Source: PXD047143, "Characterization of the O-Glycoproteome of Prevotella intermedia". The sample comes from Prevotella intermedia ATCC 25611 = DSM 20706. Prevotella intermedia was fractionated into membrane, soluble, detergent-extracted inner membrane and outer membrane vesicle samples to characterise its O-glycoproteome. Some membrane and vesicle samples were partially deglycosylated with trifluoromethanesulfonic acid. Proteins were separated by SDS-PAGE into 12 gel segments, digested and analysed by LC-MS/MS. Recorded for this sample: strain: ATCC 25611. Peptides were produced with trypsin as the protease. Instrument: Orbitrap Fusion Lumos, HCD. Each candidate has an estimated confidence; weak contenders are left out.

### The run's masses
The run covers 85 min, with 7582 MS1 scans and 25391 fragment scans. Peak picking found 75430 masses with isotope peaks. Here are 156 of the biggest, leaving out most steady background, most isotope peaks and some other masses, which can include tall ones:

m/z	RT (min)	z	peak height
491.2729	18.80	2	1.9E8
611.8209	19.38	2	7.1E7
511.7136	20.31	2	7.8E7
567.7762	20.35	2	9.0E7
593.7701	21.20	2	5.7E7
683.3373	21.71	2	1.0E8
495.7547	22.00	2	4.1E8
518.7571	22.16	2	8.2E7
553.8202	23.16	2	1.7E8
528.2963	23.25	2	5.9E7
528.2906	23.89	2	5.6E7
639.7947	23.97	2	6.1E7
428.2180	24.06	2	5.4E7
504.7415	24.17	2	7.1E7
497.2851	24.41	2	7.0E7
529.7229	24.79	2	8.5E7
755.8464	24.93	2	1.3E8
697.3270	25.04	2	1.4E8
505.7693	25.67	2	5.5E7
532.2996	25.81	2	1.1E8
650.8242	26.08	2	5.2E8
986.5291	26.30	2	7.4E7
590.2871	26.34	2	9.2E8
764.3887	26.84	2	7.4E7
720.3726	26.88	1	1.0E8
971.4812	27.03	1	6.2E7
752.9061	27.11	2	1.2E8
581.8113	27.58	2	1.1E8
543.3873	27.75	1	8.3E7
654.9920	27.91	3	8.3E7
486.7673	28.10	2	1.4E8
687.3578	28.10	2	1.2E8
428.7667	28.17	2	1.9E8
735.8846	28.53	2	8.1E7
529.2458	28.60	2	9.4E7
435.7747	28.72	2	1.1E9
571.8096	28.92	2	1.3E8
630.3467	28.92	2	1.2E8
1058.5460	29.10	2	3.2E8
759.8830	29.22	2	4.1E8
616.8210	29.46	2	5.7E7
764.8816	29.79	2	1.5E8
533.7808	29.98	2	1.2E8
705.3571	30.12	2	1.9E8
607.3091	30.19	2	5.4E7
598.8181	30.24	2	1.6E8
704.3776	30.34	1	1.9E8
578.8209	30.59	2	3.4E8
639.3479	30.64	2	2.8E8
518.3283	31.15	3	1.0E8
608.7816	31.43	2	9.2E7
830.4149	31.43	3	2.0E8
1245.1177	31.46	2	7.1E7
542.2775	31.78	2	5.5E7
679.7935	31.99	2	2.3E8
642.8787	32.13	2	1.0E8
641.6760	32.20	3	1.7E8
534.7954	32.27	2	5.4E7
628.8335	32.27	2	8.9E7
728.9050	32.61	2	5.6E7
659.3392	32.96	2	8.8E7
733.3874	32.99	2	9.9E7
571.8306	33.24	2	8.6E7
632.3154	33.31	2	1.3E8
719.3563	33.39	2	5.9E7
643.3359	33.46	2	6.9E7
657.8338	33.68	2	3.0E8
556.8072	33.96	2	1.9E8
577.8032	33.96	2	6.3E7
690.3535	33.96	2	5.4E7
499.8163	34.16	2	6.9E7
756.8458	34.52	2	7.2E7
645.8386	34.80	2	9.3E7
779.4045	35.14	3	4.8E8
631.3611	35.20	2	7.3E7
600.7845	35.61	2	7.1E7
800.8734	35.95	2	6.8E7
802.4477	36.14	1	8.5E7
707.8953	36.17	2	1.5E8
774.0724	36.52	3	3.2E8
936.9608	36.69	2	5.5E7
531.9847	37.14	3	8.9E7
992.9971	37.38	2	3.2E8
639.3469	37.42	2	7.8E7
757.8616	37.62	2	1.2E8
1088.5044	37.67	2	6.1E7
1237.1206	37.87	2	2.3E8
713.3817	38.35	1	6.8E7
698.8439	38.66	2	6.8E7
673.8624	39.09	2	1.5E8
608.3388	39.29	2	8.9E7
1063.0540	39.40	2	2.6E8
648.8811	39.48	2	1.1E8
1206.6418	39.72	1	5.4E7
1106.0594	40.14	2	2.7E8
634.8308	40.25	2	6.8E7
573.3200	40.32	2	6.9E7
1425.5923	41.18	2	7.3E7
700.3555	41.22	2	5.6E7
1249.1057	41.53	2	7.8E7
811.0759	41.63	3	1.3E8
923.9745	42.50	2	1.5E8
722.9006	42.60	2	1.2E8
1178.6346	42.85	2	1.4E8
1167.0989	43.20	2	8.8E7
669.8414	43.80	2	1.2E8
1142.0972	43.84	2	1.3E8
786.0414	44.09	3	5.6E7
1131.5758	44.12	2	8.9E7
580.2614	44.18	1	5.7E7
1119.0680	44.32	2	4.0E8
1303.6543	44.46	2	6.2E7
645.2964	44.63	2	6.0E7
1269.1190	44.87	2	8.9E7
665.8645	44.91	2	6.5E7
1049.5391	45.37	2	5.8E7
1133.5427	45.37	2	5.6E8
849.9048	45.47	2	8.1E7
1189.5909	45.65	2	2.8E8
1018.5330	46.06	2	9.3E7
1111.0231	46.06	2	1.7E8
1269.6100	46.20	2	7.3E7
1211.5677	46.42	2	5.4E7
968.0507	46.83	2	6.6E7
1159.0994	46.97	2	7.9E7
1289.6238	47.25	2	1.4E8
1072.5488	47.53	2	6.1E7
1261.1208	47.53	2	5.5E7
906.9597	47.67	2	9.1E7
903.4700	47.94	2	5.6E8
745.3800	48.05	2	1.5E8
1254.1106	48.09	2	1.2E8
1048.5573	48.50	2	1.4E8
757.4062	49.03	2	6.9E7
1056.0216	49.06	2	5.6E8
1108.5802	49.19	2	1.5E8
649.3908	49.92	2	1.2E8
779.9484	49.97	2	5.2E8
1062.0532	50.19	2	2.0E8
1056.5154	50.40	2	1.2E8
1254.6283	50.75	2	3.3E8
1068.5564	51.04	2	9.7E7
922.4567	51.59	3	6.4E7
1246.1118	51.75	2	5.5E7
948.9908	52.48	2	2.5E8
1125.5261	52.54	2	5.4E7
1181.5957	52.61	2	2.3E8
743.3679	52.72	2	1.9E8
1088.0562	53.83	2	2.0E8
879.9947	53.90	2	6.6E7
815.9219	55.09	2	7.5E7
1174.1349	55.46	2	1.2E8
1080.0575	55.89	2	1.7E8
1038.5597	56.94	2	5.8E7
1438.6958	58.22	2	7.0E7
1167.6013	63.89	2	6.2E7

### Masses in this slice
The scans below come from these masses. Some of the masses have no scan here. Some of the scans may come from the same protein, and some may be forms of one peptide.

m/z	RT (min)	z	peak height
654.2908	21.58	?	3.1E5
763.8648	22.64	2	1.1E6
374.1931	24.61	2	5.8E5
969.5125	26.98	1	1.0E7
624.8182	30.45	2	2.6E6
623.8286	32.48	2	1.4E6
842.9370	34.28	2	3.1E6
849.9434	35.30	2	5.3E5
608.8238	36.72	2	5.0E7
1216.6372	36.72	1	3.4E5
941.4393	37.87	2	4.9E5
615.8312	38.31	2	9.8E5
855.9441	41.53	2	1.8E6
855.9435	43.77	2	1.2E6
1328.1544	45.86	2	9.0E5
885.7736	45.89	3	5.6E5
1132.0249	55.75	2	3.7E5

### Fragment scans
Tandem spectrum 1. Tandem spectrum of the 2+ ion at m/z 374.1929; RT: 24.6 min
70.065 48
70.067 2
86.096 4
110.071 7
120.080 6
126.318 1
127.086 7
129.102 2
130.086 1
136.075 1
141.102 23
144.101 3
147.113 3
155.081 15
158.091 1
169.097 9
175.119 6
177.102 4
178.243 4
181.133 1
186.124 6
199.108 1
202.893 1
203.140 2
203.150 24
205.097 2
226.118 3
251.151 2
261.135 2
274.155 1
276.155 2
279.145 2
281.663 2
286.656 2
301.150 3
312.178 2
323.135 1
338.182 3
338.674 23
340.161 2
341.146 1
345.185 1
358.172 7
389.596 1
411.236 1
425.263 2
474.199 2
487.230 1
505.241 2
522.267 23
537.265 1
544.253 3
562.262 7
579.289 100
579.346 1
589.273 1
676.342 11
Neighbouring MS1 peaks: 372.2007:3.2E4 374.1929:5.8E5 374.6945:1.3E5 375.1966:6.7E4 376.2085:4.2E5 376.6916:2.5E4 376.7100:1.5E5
Best match: no confident match

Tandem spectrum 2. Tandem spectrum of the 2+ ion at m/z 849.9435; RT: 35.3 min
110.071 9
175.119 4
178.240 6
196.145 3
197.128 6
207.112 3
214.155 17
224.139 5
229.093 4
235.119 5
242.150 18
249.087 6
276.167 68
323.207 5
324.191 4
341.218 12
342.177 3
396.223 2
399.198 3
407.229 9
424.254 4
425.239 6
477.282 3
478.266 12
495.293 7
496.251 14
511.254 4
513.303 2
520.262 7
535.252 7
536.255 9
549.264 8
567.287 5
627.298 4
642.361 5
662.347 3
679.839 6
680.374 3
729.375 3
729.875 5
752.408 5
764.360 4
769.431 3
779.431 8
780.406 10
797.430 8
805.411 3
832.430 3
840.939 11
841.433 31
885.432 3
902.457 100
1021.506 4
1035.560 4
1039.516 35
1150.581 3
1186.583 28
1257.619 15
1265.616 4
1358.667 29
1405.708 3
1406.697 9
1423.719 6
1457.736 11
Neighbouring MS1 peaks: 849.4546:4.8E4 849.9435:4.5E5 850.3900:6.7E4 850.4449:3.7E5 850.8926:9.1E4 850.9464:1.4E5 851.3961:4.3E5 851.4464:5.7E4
Best match: QLVTAFHPE[Methyl]LGTDTR, probability 90%
From: Pyridoxal 5'-phosphate synthase subunit PdxT (pdxT, A0A2D3L6E1)
Marked peaks:
  175.12 y1 +R
  276.17 y2 +T
  549.26 y5 +GTD
  662.35 y6 +L
  805.41 y7 +E[Methyl]
  902.46 y8 +P
  1039.52 y9 +H
  520.26 y9 2+
  1186.58 y10 +F
  1257.62 y11 +A
  1358.67 y12 +T
  679.84 y12 2+
  1457.74 y13 +V
  729.38 y13 2+
  242.15 b2 +QL
  341.22 b3 +V
  513.30 b5 +TA
  797.43 b7 +FH
  1423.72 b13
  885.43 y8-NH3
  1021.51 y9-H2O
  511.25 y9-H2O 2+
  224.14 b2-H2O
  323.21 b3-H2O
  324.19 b3-NH3
  424.25 b4-H2O
  425.24 b4-NH3
  495.29 b5-H2O
  642.36 b6-H2O
  780.41 b7-NH3
  1405.71 b13-H2O
  1406.70 b13-NH3
  214.16 a2
  769.43 a7
  840.94 precursor-H2O 2+
  841.43 precursor-NH3 2+
  235.12 int HP
  627.30 int PE[Methyl]LGTD
  110.07 imm(H)
  729.88 y13 2+ M+1

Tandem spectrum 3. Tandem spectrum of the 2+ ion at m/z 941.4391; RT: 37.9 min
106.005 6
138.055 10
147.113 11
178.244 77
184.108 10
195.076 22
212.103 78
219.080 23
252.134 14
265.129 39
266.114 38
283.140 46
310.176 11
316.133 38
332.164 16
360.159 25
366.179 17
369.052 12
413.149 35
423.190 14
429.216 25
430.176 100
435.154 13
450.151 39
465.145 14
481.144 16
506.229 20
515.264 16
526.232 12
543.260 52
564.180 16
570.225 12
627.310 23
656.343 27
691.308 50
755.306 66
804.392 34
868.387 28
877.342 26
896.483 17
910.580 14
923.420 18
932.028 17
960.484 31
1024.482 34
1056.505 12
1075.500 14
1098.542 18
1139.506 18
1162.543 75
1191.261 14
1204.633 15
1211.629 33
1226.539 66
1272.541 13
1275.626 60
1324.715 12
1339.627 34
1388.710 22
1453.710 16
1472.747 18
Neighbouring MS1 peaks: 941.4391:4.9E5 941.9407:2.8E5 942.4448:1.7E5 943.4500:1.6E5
Best match: NPAM[Oxidation]ILSDGVIGQMM[Dioxidation]EK, probability 45%; else NPAM[Oxidation]ILSDGVIGQM[Dioxidation]MEK, probability 45%
These differ only in where the modification sits.
From: 2-oxoglutarate oxidoreductase alpha subunit (CTM46_07445, A0A0S3UI63)
Marked peaks, assuming the first:
  147.11 y1 +K
  570.23 y4 +MM[Dioxidation]E
  755.31 y6 +GQ
  868.39 y7 +I
  1024.48 y9 +GV
  1139.51 y10 +D
  1226.54 y11 +S
  1339.63 y12 +L
  212.10 b2 +NP
  283.14 b3 +A
  430.18 b4 +M[Oxidation]
  543.26 b5 +I
  656.34 b6 +L
  195.08 b2-NH3
  265.13 b3-H2O
  266.11 b3-NH3
  366.18 b4-CH4SO
  413.15 b4-NH3
  526.23 b5-NH3
  184.11 a2
  515.26 a5
  219.08 int AM[Oxidation]
  316.13 int PAM[Oxidation]
  332.16 int AM[Oxidation]I
  429.22 int PAM[Oxidation]I

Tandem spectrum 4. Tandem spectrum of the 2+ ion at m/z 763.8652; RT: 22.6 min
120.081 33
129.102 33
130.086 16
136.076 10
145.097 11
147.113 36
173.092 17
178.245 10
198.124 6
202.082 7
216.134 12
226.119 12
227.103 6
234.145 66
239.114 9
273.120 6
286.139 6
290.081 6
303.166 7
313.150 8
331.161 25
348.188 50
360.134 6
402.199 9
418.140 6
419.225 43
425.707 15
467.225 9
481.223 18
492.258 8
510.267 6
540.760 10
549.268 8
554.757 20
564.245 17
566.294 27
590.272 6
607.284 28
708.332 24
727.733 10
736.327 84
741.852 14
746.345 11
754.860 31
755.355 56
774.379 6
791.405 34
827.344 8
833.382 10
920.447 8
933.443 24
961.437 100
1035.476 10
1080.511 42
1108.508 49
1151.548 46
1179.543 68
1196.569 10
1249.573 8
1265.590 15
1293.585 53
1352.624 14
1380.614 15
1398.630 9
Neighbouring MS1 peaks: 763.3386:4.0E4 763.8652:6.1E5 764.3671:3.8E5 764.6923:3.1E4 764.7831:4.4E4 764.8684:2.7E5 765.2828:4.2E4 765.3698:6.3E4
Best match: TAYRDEPQFANSK, probability 99%
From: starch synthase (CLI71_11850, A0A2A6ECM1)
Marked peaks:
  147.11 y1 +K
  234.15 y2 +S
  348.19 y3 +N
  419.23 y4 +A
  566.29 y5 +F
  791.41 y7 +PQ
  920.45 y8 +E
  1035.48 y9 +D
  173.09 b2 +TA
  492.26 b4 +YR
  607.28 b5 +D
  736.33 b6 +E
  833.38 b7 +P
  961.44 b8 +Q
  481.22 b8 2+
  1108.51 b9 +F
  554.76 b9 2+
  1179.54 b10 +A
  590.27 b10 2+
  1293.59 b11 +N
  1380.61 b12 +S
  129.10 y1-H2O
  130.09 y1-NH3
  216.13 y2-H2O
  331.16 y3-NH3
  402.20 y4-NH3
  549.27 y5-NH3
  774.38 y7-NH3
  145.10 a2
  708.33 a6
  933.44 a8
  1080.51 a9
  1151.55 a10
  1265.59 a11
  1352.62 a12
  754.86 precursor-H2O 2+
  755.36 precursor-NH3 2+
  198.12 int PQ-CO
  202.08 int NS
  226.12 int PQ
  227.10 int EP
  273.12 int ANS
  564.25 int YRDE
  120.08 imm(F)
  136.08 imm(Y)

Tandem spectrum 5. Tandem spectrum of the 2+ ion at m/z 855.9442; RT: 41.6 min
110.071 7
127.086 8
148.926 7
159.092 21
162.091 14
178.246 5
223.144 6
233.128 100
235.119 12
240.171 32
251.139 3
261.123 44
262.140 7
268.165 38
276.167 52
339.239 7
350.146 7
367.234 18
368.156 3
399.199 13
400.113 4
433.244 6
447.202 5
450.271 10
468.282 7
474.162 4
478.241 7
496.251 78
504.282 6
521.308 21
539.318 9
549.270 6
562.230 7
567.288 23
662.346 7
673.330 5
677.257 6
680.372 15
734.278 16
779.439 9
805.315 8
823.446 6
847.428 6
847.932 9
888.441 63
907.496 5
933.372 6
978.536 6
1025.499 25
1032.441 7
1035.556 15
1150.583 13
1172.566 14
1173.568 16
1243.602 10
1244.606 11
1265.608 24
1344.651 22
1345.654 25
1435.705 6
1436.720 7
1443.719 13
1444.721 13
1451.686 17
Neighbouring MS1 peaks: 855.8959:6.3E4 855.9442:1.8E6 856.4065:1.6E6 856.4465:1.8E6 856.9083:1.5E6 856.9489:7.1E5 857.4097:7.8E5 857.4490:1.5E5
Best match: [Delta:H(2)C(2)]-QLVTAFHPELGTDTR, probability 90%
From: Pyridoxal 5'-phosphate synthase subunit PdxT (pdxT, A0A2D3L6E1)
Marked peaks:
  276.17 y2 +TR
  662.35 y6
  888.44 y8 +PE
  1025.50 y9 +H
  1172.57 y10 +F
  1243.60 y11 +A
  1344.65 y12 +T
  1443.72 y13 +V
  268.17 b2 +[Delta:H(2)C(2)]-QL
  367.23 b3 +V
  468.28 b4 +T
  539.32 b5 +A
  823.45 b7 +FH
  251.14 b2-NH3
  450.27 b4-H2O
  521.31 b5-H2O
  127.09 a1
  240.17 a2
  339.24 a3
  847.43 precursor-NH3 2+
  110.07 imm(H)
  847.93 precursor-NH3 2+ M+1
  1173.57 y10 M+1
  1244.61 y11 M+1
  1345.65 y12 M+1
  1444.72 y13 M+1

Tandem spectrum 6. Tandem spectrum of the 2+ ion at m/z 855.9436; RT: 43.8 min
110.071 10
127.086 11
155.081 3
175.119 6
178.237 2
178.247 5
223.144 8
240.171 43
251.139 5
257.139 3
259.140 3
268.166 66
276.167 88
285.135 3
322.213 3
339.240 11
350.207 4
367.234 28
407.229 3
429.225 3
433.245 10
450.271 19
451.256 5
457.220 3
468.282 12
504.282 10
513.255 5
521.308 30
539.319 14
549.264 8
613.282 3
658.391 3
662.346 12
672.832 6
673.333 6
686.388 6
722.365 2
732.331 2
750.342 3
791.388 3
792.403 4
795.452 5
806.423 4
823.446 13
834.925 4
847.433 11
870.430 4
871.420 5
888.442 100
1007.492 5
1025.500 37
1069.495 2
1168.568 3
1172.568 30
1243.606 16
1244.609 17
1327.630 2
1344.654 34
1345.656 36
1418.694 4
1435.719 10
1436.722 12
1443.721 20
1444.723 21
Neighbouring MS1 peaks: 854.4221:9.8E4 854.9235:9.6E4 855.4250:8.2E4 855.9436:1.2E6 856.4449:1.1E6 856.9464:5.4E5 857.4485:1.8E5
Same precursor as scan 5, but 2 min later. Recurring here: scan 5's y2, y6, y8, y9, y10, y11, y12 and y13.
Best match: [Delta:H(2)C(2)]-QLVTAFHPELGTDTR, probability 85%; else another sequence or form, probability 15%
From: Pyridoxal 5'-phosphate synthase subunit PdxT (pdxT, A0A2D3L6E1)
Marked peaks:
  175.12 y1 +R
  276.17 y2 +T
  549.26 y5 +GTD
  662.35 y6 +L
  791.39 y7 +E
  888.44 y8 +P
  1025.50 y9 +H
  513.26 y9 2+
  1172.57 y10 +F
  1243.61 y11 +A
  1344.65 y12 +T
  672.83 y12 2+
  1443.72 y13 +V
  722.37 y13 2+
  155.08 b1 +[Delta:H(2)C(2)]-Q
  268.17 b2 +L
  367.23 b3 +V
  468.28 b4 +T
  539.32 b5 +A
  686.39 b6 +F
  823.45 b7 +H
  1435.72 b13
  259.14 y2-NH3
  870.43 y8-H2O
  871.42 y8-NH3
  1007.49 y9-H2O
  1327.63 y12-NH3
  251.14 b2-NH3
  350.21 b3-NH3
  450.27 b4-H2O
  451.26 b4-NH3
  521.31 b5-H2O
  806.42 b7-NH3
  1418.69 b13-NH3
  127.09 a1
  240.17 a2
  339.24 a3
  658.39 a6
  795.45 a7
  847.43 precursor-NH3 2+
  257.14 int FH-CO
  285.14 int FH
  457.22 int TAFH
  613.28 int PELGTD
  110.07 imm(H)
  673.33 y12 2+ M+1
  1244.61 y11 M+1
  1345.66 y12 M+1
  1436.72 b13 M+1
  1444.72 y13 M+1

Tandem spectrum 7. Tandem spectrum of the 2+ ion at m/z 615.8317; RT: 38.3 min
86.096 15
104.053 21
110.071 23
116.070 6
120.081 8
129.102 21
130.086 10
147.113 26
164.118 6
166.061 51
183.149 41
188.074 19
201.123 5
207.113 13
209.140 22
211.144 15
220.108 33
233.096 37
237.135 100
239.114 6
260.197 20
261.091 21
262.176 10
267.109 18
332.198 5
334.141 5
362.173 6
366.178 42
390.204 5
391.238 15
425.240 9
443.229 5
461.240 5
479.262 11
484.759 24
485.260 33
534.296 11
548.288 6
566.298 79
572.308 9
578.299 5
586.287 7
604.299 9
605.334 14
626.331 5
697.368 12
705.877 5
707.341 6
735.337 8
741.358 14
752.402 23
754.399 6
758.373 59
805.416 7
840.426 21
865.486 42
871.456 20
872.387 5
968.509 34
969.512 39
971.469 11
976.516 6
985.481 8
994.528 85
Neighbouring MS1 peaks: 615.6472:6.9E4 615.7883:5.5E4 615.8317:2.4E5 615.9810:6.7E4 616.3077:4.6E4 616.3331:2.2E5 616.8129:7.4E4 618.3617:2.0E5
Best match: VHELFAE[Methyl]MLK, probability 90%
From: Pyridoxal 5'-phosphate synthase subunit PdxT (pdxT, A0A2D3L6E1)
Marked peaks:
  147.11 y1 +K
  260.20 y2 +L
  391.24 y3 +M
  534.30 y4 +E[Methyl]
  605.33 y5 +A
  752.40 y6 +F
  865.49 y7 +L
  994.53 y8 +E
  566.30 y9 2+ +H
  237.14 b2 +VH
  366.18 b3 +E
  479.26 b4 +L
  626.33 b5 +F
  697.37 b6 +A
  840.43 b7 +E[Methyl]
  971.47 b8 +M
  129.10 y1-H2O
  130.09 y1-NH3
  976.52 y8-H2O
  209.14 a2
  239.11 int HE-CO
  267.11 int HE
  332.20 int LFA
  362.17 int FAE[Methyl]
  390.20 int ELF
  461.24 int ELFA
  86.10 imm(L/I)
  104.05 imm(M)
  110.07 imm(H)
  120.08 imm(F)

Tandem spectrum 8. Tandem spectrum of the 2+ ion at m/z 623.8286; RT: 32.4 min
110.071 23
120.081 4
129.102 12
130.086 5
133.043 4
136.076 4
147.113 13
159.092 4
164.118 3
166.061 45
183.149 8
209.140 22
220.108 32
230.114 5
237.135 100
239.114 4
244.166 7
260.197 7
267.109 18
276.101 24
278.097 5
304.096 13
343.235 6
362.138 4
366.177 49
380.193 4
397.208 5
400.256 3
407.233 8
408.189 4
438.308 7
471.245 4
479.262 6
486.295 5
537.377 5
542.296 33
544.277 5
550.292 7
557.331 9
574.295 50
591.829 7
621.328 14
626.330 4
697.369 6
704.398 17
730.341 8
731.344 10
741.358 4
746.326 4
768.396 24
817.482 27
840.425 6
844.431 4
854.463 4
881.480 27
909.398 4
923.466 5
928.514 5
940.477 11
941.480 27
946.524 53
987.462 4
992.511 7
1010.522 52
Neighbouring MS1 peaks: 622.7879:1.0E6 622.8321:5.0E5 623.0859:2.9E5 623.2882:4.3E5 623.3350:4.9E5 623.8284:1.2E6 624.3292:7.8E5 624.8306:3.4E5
Compared with scan 7, the neutral mass is about 15.99 Da heavier. The peaks in common include scan 7's b2, b3, b4, b5, b6, b7, y1 and y2. Moved by the same mass: that scan's b8 to 987.46, y3 to 407.23, y4 to 550.29, y5 to 621.33, y6 to 768.40.
Best match: VHELFAE[Methyl]M[Oxidation]LK, probability 90%
From: Pyridoxal 5'-phosphate synthase subunit PdxT (pdxT, A0A2D3L6E1)
Marked peaks:
  147.11 y1 +K
  260.20 y2 +L
  407.23 y3 +M[Oxidation]
  550.29 y4 +E[Methyl]
  621.33 y5 +A
  768.40 y6 +F
  881.48 y7 +L
  1010.52 y8 +E
  574.30 y9 2+ +H
  237.14 b2 +VH
  366.18 b3 +E
  479.26 b4 +L
  626.33 b5 +F
  697.37 b6 +A
  840.43 b7 +E[Methyl]
  987.46 b8 +M[Oxidation]
  129.10 y1-H2O
  130.09 y1-NH3
  343.24 y3-CH4SO
  486.30 y4-CH4SO
  557.33 y5-CH4SO
  704.40 y6-CH4SO
  817.48 y7-CH4SO
  946.52 y8-CH4SO
  992.51 y8-H2O
  542.30 y9-CH4SO 2+
  923.47 b8-CH4SO
  209.14 a2
  591.83 precursor-CH4SO 2+
  239.11 int HE-CO
  267.11 int HE
  362.14 int AE[Methyl]M[Oxidation]
  380.19 int HEL
  110.07 imm(H)
  120.08 imm(F)

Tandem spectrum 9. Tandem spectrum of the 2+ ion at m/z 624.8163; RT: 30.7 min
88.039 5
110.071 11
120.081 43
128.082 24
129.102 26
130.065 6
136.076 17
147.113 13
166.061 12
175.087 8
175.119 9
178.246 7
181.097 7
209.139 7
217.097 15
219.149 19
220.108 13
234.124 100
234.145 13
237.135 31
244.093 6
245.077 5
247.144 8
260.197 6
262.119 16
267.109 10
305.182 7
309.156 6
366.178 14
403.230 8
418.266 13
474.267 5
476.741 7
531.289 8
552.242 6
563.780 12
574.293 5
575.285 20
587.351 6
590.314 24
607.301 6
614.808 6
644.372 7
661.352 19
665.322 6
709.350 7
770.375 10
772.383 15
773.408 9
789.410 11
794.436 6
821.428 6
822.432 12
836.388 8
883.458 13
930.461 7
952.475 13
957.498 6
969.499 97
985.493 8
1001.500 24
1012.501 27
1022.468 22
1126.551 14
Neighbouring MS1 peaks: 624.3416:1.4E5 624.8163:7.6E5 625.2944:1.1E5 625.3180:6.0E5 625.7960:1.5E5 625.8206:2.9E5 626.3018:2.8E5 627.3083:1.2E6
Relative to scan 7, the neutral mass is about 17.97 Da heavier. Recurring here: scan 7's b2, b3, y1 and y2. Moved by the same mass, divided by the ion's charge: scan 7's y6 to 770.38, y7 to 883.46, y8 to 1012.50, y9 2+ to 575.29.
Best match: VHELFAEM[Dioxidation]LK, probability 85%; else another sequence or form, probability 15%
From: Pyridoxal 5'-phosphate synthase subunit PdxT (pdxT, A0A2D3L6E1)
Marked peaks:
  147.11 y1 +K
  260.20 y2 +L
  770.38 y6
  883.46 y7 +L
  1012.50 y8 +E
  575.29 y9 2+ +H
  237.14 b2 +VH
  366.18 b3 +E
  129.10 y1-H2O
  209.14 a2
  110.07 imm(H)
  120.08 imm(F)

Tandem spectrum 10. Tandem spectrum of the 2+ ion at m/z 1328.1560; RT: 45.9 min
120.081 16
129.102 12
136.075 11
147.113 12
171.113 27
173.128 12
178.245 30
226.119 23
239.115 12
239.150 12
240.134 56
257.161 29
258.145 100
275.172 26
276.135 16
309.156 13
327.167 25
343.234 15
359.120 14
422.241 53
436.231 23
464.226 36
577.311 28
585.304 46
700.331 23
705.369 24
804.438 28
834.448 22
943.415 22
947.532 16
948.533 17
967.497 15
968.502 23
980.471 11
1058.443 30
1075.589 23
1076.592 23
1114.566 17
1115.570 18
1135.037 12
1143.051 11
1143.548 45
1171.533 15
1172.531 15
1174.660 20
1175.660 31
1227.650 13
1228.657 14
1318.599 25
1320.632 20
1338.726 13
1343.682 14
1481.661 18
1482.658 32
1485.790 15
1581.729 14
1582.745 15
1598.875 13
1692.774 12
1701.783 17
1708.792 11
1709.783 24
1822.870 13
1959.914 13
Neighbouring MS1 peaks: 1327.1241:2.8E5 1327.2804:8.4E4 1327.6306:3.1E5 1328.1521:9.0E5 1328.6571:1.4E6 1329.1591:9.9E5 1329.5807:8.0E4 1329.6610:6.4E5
Best match: VASIPQTHIQVYFIDNEDYFQK, probability 99%
From: starch synthase (CLI71_11850, A0A2A6ECM1)
Marked peaks:
  147.11 y1 +K
  275.17 y2 +Q
  422.24 y3 +F
  585.30 y4 +Y
  700.33 y5 +D
  943.42 y7 +NE
  1058.44 y8 +D
  1171.53 y9 +I
  1318.60 y10 +F
  1481.66 y11 +Y
  1708.79 y13 +QV
  1143.05 y18 2+
  171.11 b2 +VA
  258.15 b3 +S
  834.45 b8
  947.53 b9 +I
  1075.59 b10 +Q
  1174.66 b11 +V
  129.10 y1-H2O
  257.16 y2-H2O
  240.13 b3-H2O
  226.12 int PQ
  239.12 int TH
  276.14 int FQ
  309.16 int PQT-H2O
  327.17 int PQT
  359.12 int DNE
  464.23 int PQTH
  577.31 int PQTHI
  705.37 int PQTHIQ
  120.08 imm(F)
  136.08 imm(Y)
  948.53 b9 M+1
  1076.59 b10 M+1
  1172.53 y9 M+1

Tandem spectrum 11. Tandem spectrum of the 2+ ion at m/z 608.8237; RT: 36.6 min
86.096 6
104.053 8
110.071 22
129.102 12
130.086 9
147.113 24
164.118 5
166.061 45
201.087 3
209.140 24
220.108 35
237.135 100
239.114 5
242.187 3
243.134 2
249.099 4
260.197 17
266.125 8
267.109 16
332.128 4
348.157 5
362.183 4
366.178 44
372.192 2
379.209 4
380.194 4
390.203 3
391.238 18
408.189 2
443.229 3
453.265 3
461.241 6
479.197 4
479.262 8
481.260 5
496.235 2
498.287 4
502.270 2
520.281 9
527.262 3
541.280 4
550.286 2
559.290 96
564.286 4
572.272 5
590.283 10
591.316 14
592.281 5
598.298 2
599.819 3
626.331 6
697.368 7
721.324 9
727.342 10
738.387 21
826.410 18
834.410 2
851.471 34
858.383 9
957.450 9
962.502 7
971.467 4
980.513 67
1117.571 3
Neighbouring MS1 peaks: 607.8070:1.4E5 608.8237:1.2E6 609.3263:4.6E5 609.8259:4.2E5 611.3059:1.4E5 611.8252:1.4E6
Relative to scan 7, this peptide measures about 14.02 Da lighter. Shared peaks include scan 7's b2, b3, b4, b5, b6, y1, y2 and y3. Shifted by that mass: that scan's b7 to 826.41, b8 to 957.45, y4 to 520.28, y5 to 591.32, y6 to 738.39.
Best match: VHELFAEMLK, probability 99%
From: Pyridoxal 5'-phosphate synthase subunit PdxT (pdxT, A0A2D3L6E1)
Marked peaks:
  147.11 y1 +K
  260.20 y2 +L
  391.24 y3 +M
  520.28 y4 +E
  591.32 y5 +A
  738.39 y6 +F
  851.47 y7 +L
  980.51 y8 +E
  1117.57 y9 +H
  559.29 y9 2+
  237.14 b2 +VH
  366.18 b3 +E
  479.26 b4 +L
  626.33 b5 +F
  697.37 b6 +A
  826.41 b7 +E
  957.45 b8 +M
  129.10 y1-H2O
  130.09 y1-NH3
  242.19 y2-H2O
  502.27 y4-H2O
  962.50 y8-H2O
  550.29 y9-H2O 2+
  209.14 a2
  599.82 precursor-H2O 2+
  201.09 int AE
  239.11 int HE-CO
  243.13 int EL
  249.10 int HE-H2O
  267.11 int HE
  332.13 int AEM
  348.16 int FAE
  362.18 int HEL-H2O
  372.19 int ELF-H2O
  380.19 int HEL
  390.20 int ELF
  461.24 int ELFA
  479.20 int FAEM
  527.26 int HELF
  86.10 imm(L/I)
  104.05 imm(M)
  110.07 imm(H)

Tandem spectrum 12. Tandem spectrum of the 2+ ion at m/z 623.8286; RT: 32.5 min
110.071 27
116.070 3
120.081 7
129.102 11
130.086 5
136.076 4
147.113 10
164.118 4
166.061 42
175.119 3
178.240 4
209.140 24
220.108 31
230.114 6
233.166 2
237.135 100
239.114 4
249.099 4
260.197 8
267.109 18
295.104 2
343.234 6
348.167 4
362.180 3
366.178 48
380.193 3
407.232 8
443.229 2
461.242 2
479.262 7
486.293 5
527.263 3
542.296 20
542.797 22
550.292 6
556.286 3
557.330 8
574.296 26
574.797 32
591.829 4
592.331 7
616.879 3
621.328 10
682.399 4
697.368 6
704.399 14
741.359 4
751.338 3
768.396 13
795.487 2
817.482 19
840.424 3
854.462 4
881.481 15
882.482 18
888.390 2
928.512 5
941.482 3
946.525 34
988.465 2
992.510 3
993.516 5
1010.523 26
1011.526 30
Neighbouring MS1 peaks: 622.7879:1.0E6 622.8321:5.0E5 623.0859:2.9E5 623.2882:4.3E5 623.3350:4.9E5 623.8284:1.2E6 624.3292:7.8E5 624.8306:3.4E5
Same precursor as scan 8 and at about the same time. The peaks in common include that scan's y2, y3, y4, y5, y6, y7, y8 and y9 2+.
Best match: VHELFAE[Methyl]M[Oxidation]LK, probability 90%
From: Pyridoxal 5'-phosphate synthase subunit PdxT (pdxT, A0A2D3L6E1)
Marked peaks:
  147.11 y1 +K
  260.20 y2 +L
  407.23 y3 +M[Oxidation]
  550.29 y4 +E[Methyl]
  621.33 y5 +A
  768.40 y6 +F
  881.48 y7 +L
  1010.52 y8 +E
  574.30 y9 2+ +H
  237.14 b2 +VH
  366.18 b3 +E
  479.26 b4 +L
  697.37 b6 +FA
  840.42 b7 +E[Methyl]
  129.10 y1-H2O
  130.09 y1-NH3
  343.23 y3-CH4SO
  486.29 y4-CH4SO
  557.33 y5-CH4SO
  704.40 y6-CH4SO
  817.48 y7-CH4SO
  946.53 y8-CH4SO
  992.51 y8-H2O
  542.30 y9-CH4SO 2+
  348.17 b3-H2O
  209.14 a2
  591.83 precursor-CH4SO 2+
  239.11 int HE-CO
  249.10 int HE-H2O
  267.11 int HE
  362.18 int HEL-H2O
  380.19 int HEL
  461.24 int ELFA
  527.26 int HELF
  110.07 imm(H)
  120.08 imm(F)
  542.80 y9-CH4SO 2+ M+1
  574.80 y9 2+ M+1
  1011.53 y8 M+1

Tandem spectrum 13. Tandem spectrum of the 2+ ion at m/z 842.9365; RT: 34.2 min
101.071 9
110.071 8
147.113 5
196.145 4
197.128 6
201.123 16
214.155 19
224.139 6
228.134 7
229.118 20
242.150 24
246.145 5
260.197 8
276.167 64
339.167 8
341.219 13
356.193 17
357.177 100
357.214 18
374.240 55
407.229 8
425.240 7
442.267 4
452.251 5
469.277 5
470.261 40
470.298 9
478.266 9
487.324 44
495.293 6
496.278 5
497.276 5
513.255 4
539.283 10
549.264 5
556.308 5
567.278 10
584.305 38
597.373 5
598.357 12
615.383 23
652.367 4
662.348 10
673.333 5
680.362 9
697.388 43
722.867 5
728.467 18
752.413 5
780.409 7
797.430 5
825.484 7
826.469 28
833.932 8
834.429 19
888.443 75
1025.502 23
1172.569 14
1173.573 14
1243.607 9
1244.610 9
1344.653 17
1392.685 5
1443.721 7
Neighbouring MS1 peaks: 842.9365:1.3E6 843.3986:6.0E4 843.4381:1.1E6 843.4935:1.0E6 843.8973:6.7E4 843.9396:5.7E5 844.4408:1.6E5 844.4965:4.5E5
Relative to scan 2, the neutral mass is about 14.01 Da lighter. Shared peaks include scan 2's b2, b3, b7, y2, y5 and y6. Moved by the same mass, divided by the ion's charge: that scan's y8 to 888.44, y9 to 1025.50, y9 2+ to 513.26, y10 to 1172.57, y11 to 1243.61.
Best match: QLVTAFHPELGTDTR, probability 99%
From: Pyridoxal 5'-phosphate synthase subunit PdxT (pdxT, A0A2D3L6E1)
Marked peaks:
  276.17 y2 +TR
  549.26 y5 +GTD
  662.35 y6 +L
  888.44 y8 +PE
  1025.50 y9 +H
  513.26 y9 2+
  1172.57 y10 +F
  1243.61 y11 +A
  1344.65 y12 +T
  1443.72 y13 +V
  242.15 b2 +QL
  341.22 b3 +V
  442.27 b4 +T
  797.43 b7 +AFH
  224.14 b2-H2O
  425.24 b4-NH3
  495.29 b5-H2O
  496.28 b5-NH3
  780.41 b7-NH3
  1392.69 b13-NH3
  101.07 a1
  214.16 a2
  833.93 precursor-H2O 2+
  834.43 precursor-NH3 2+
  110.07 imm(H)
  1173.57 y10 M+1
  1244.61 y11 M+1

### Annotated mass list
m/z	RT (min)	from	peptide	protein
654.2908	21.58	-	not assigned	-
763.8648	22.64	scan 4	TAYRDEPQFANSK	starch synthase (A0A2A6ECM1)
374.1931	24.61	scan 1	not assigned	-
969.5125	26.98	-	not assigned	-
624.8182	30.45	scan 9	VHELFAEM[Dioxidation]LK	pdxT
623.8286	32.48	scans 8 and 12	VHELFAE[Methyl]M[Oxidation]LK	pdxT
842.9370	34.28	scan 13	QLVTAFHPELGTDTR	pdxT
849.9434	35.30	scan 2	QLVTAFHPE[Methyl]LGTDTR	pdxT
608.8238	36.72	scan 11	VHELFAEMLK	pdxT
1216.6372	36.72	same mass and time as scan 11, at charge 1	VHELFAEMLK	pdxT
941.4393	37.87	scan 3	NPAM[Oxidation]ILSDGVIGQMM[Dioxidation]EK (site uncertain)	2-oxoglutarate oxidoreductase alpha subunit (A0A0S3UI63)
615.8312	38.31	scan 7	VHELFAE[Methyl]MLK	pdxT
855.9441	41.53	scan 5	[Delta:H(2)C(2)]-QLVTAFHPELGTDTR	pdxT
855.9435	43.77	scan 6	[Delta:H(2)C(2)]-QLVTAFHPELGTDTR	pdxT
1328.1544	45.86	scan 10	VASIPQTHIQVYFIDNEDYFQK	starch synthase (A0A2A6ECM1)
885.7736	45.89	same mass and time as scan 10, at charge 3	VASIPQTHIQVYFIDNEDYFQK	starch synthase (A0A2A6ECM1)
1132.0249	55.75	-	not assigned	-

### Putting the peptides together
- Scans 2, 5, 6, 7, 8, 9, 11, 12 and 13: 2 peptides of Pyridoxal 5'-phosphate synthase subunit PdxT (pdxT, A0A2D3L6E1). These scans cover residues 166-190 of its 190 residues.
- Scans 4 and 10: 2 peptides of starch synthase (CLI71_11850, A0A2A6ECM1). These scans cover residues 80-101 and 158-170 of its 270 residues.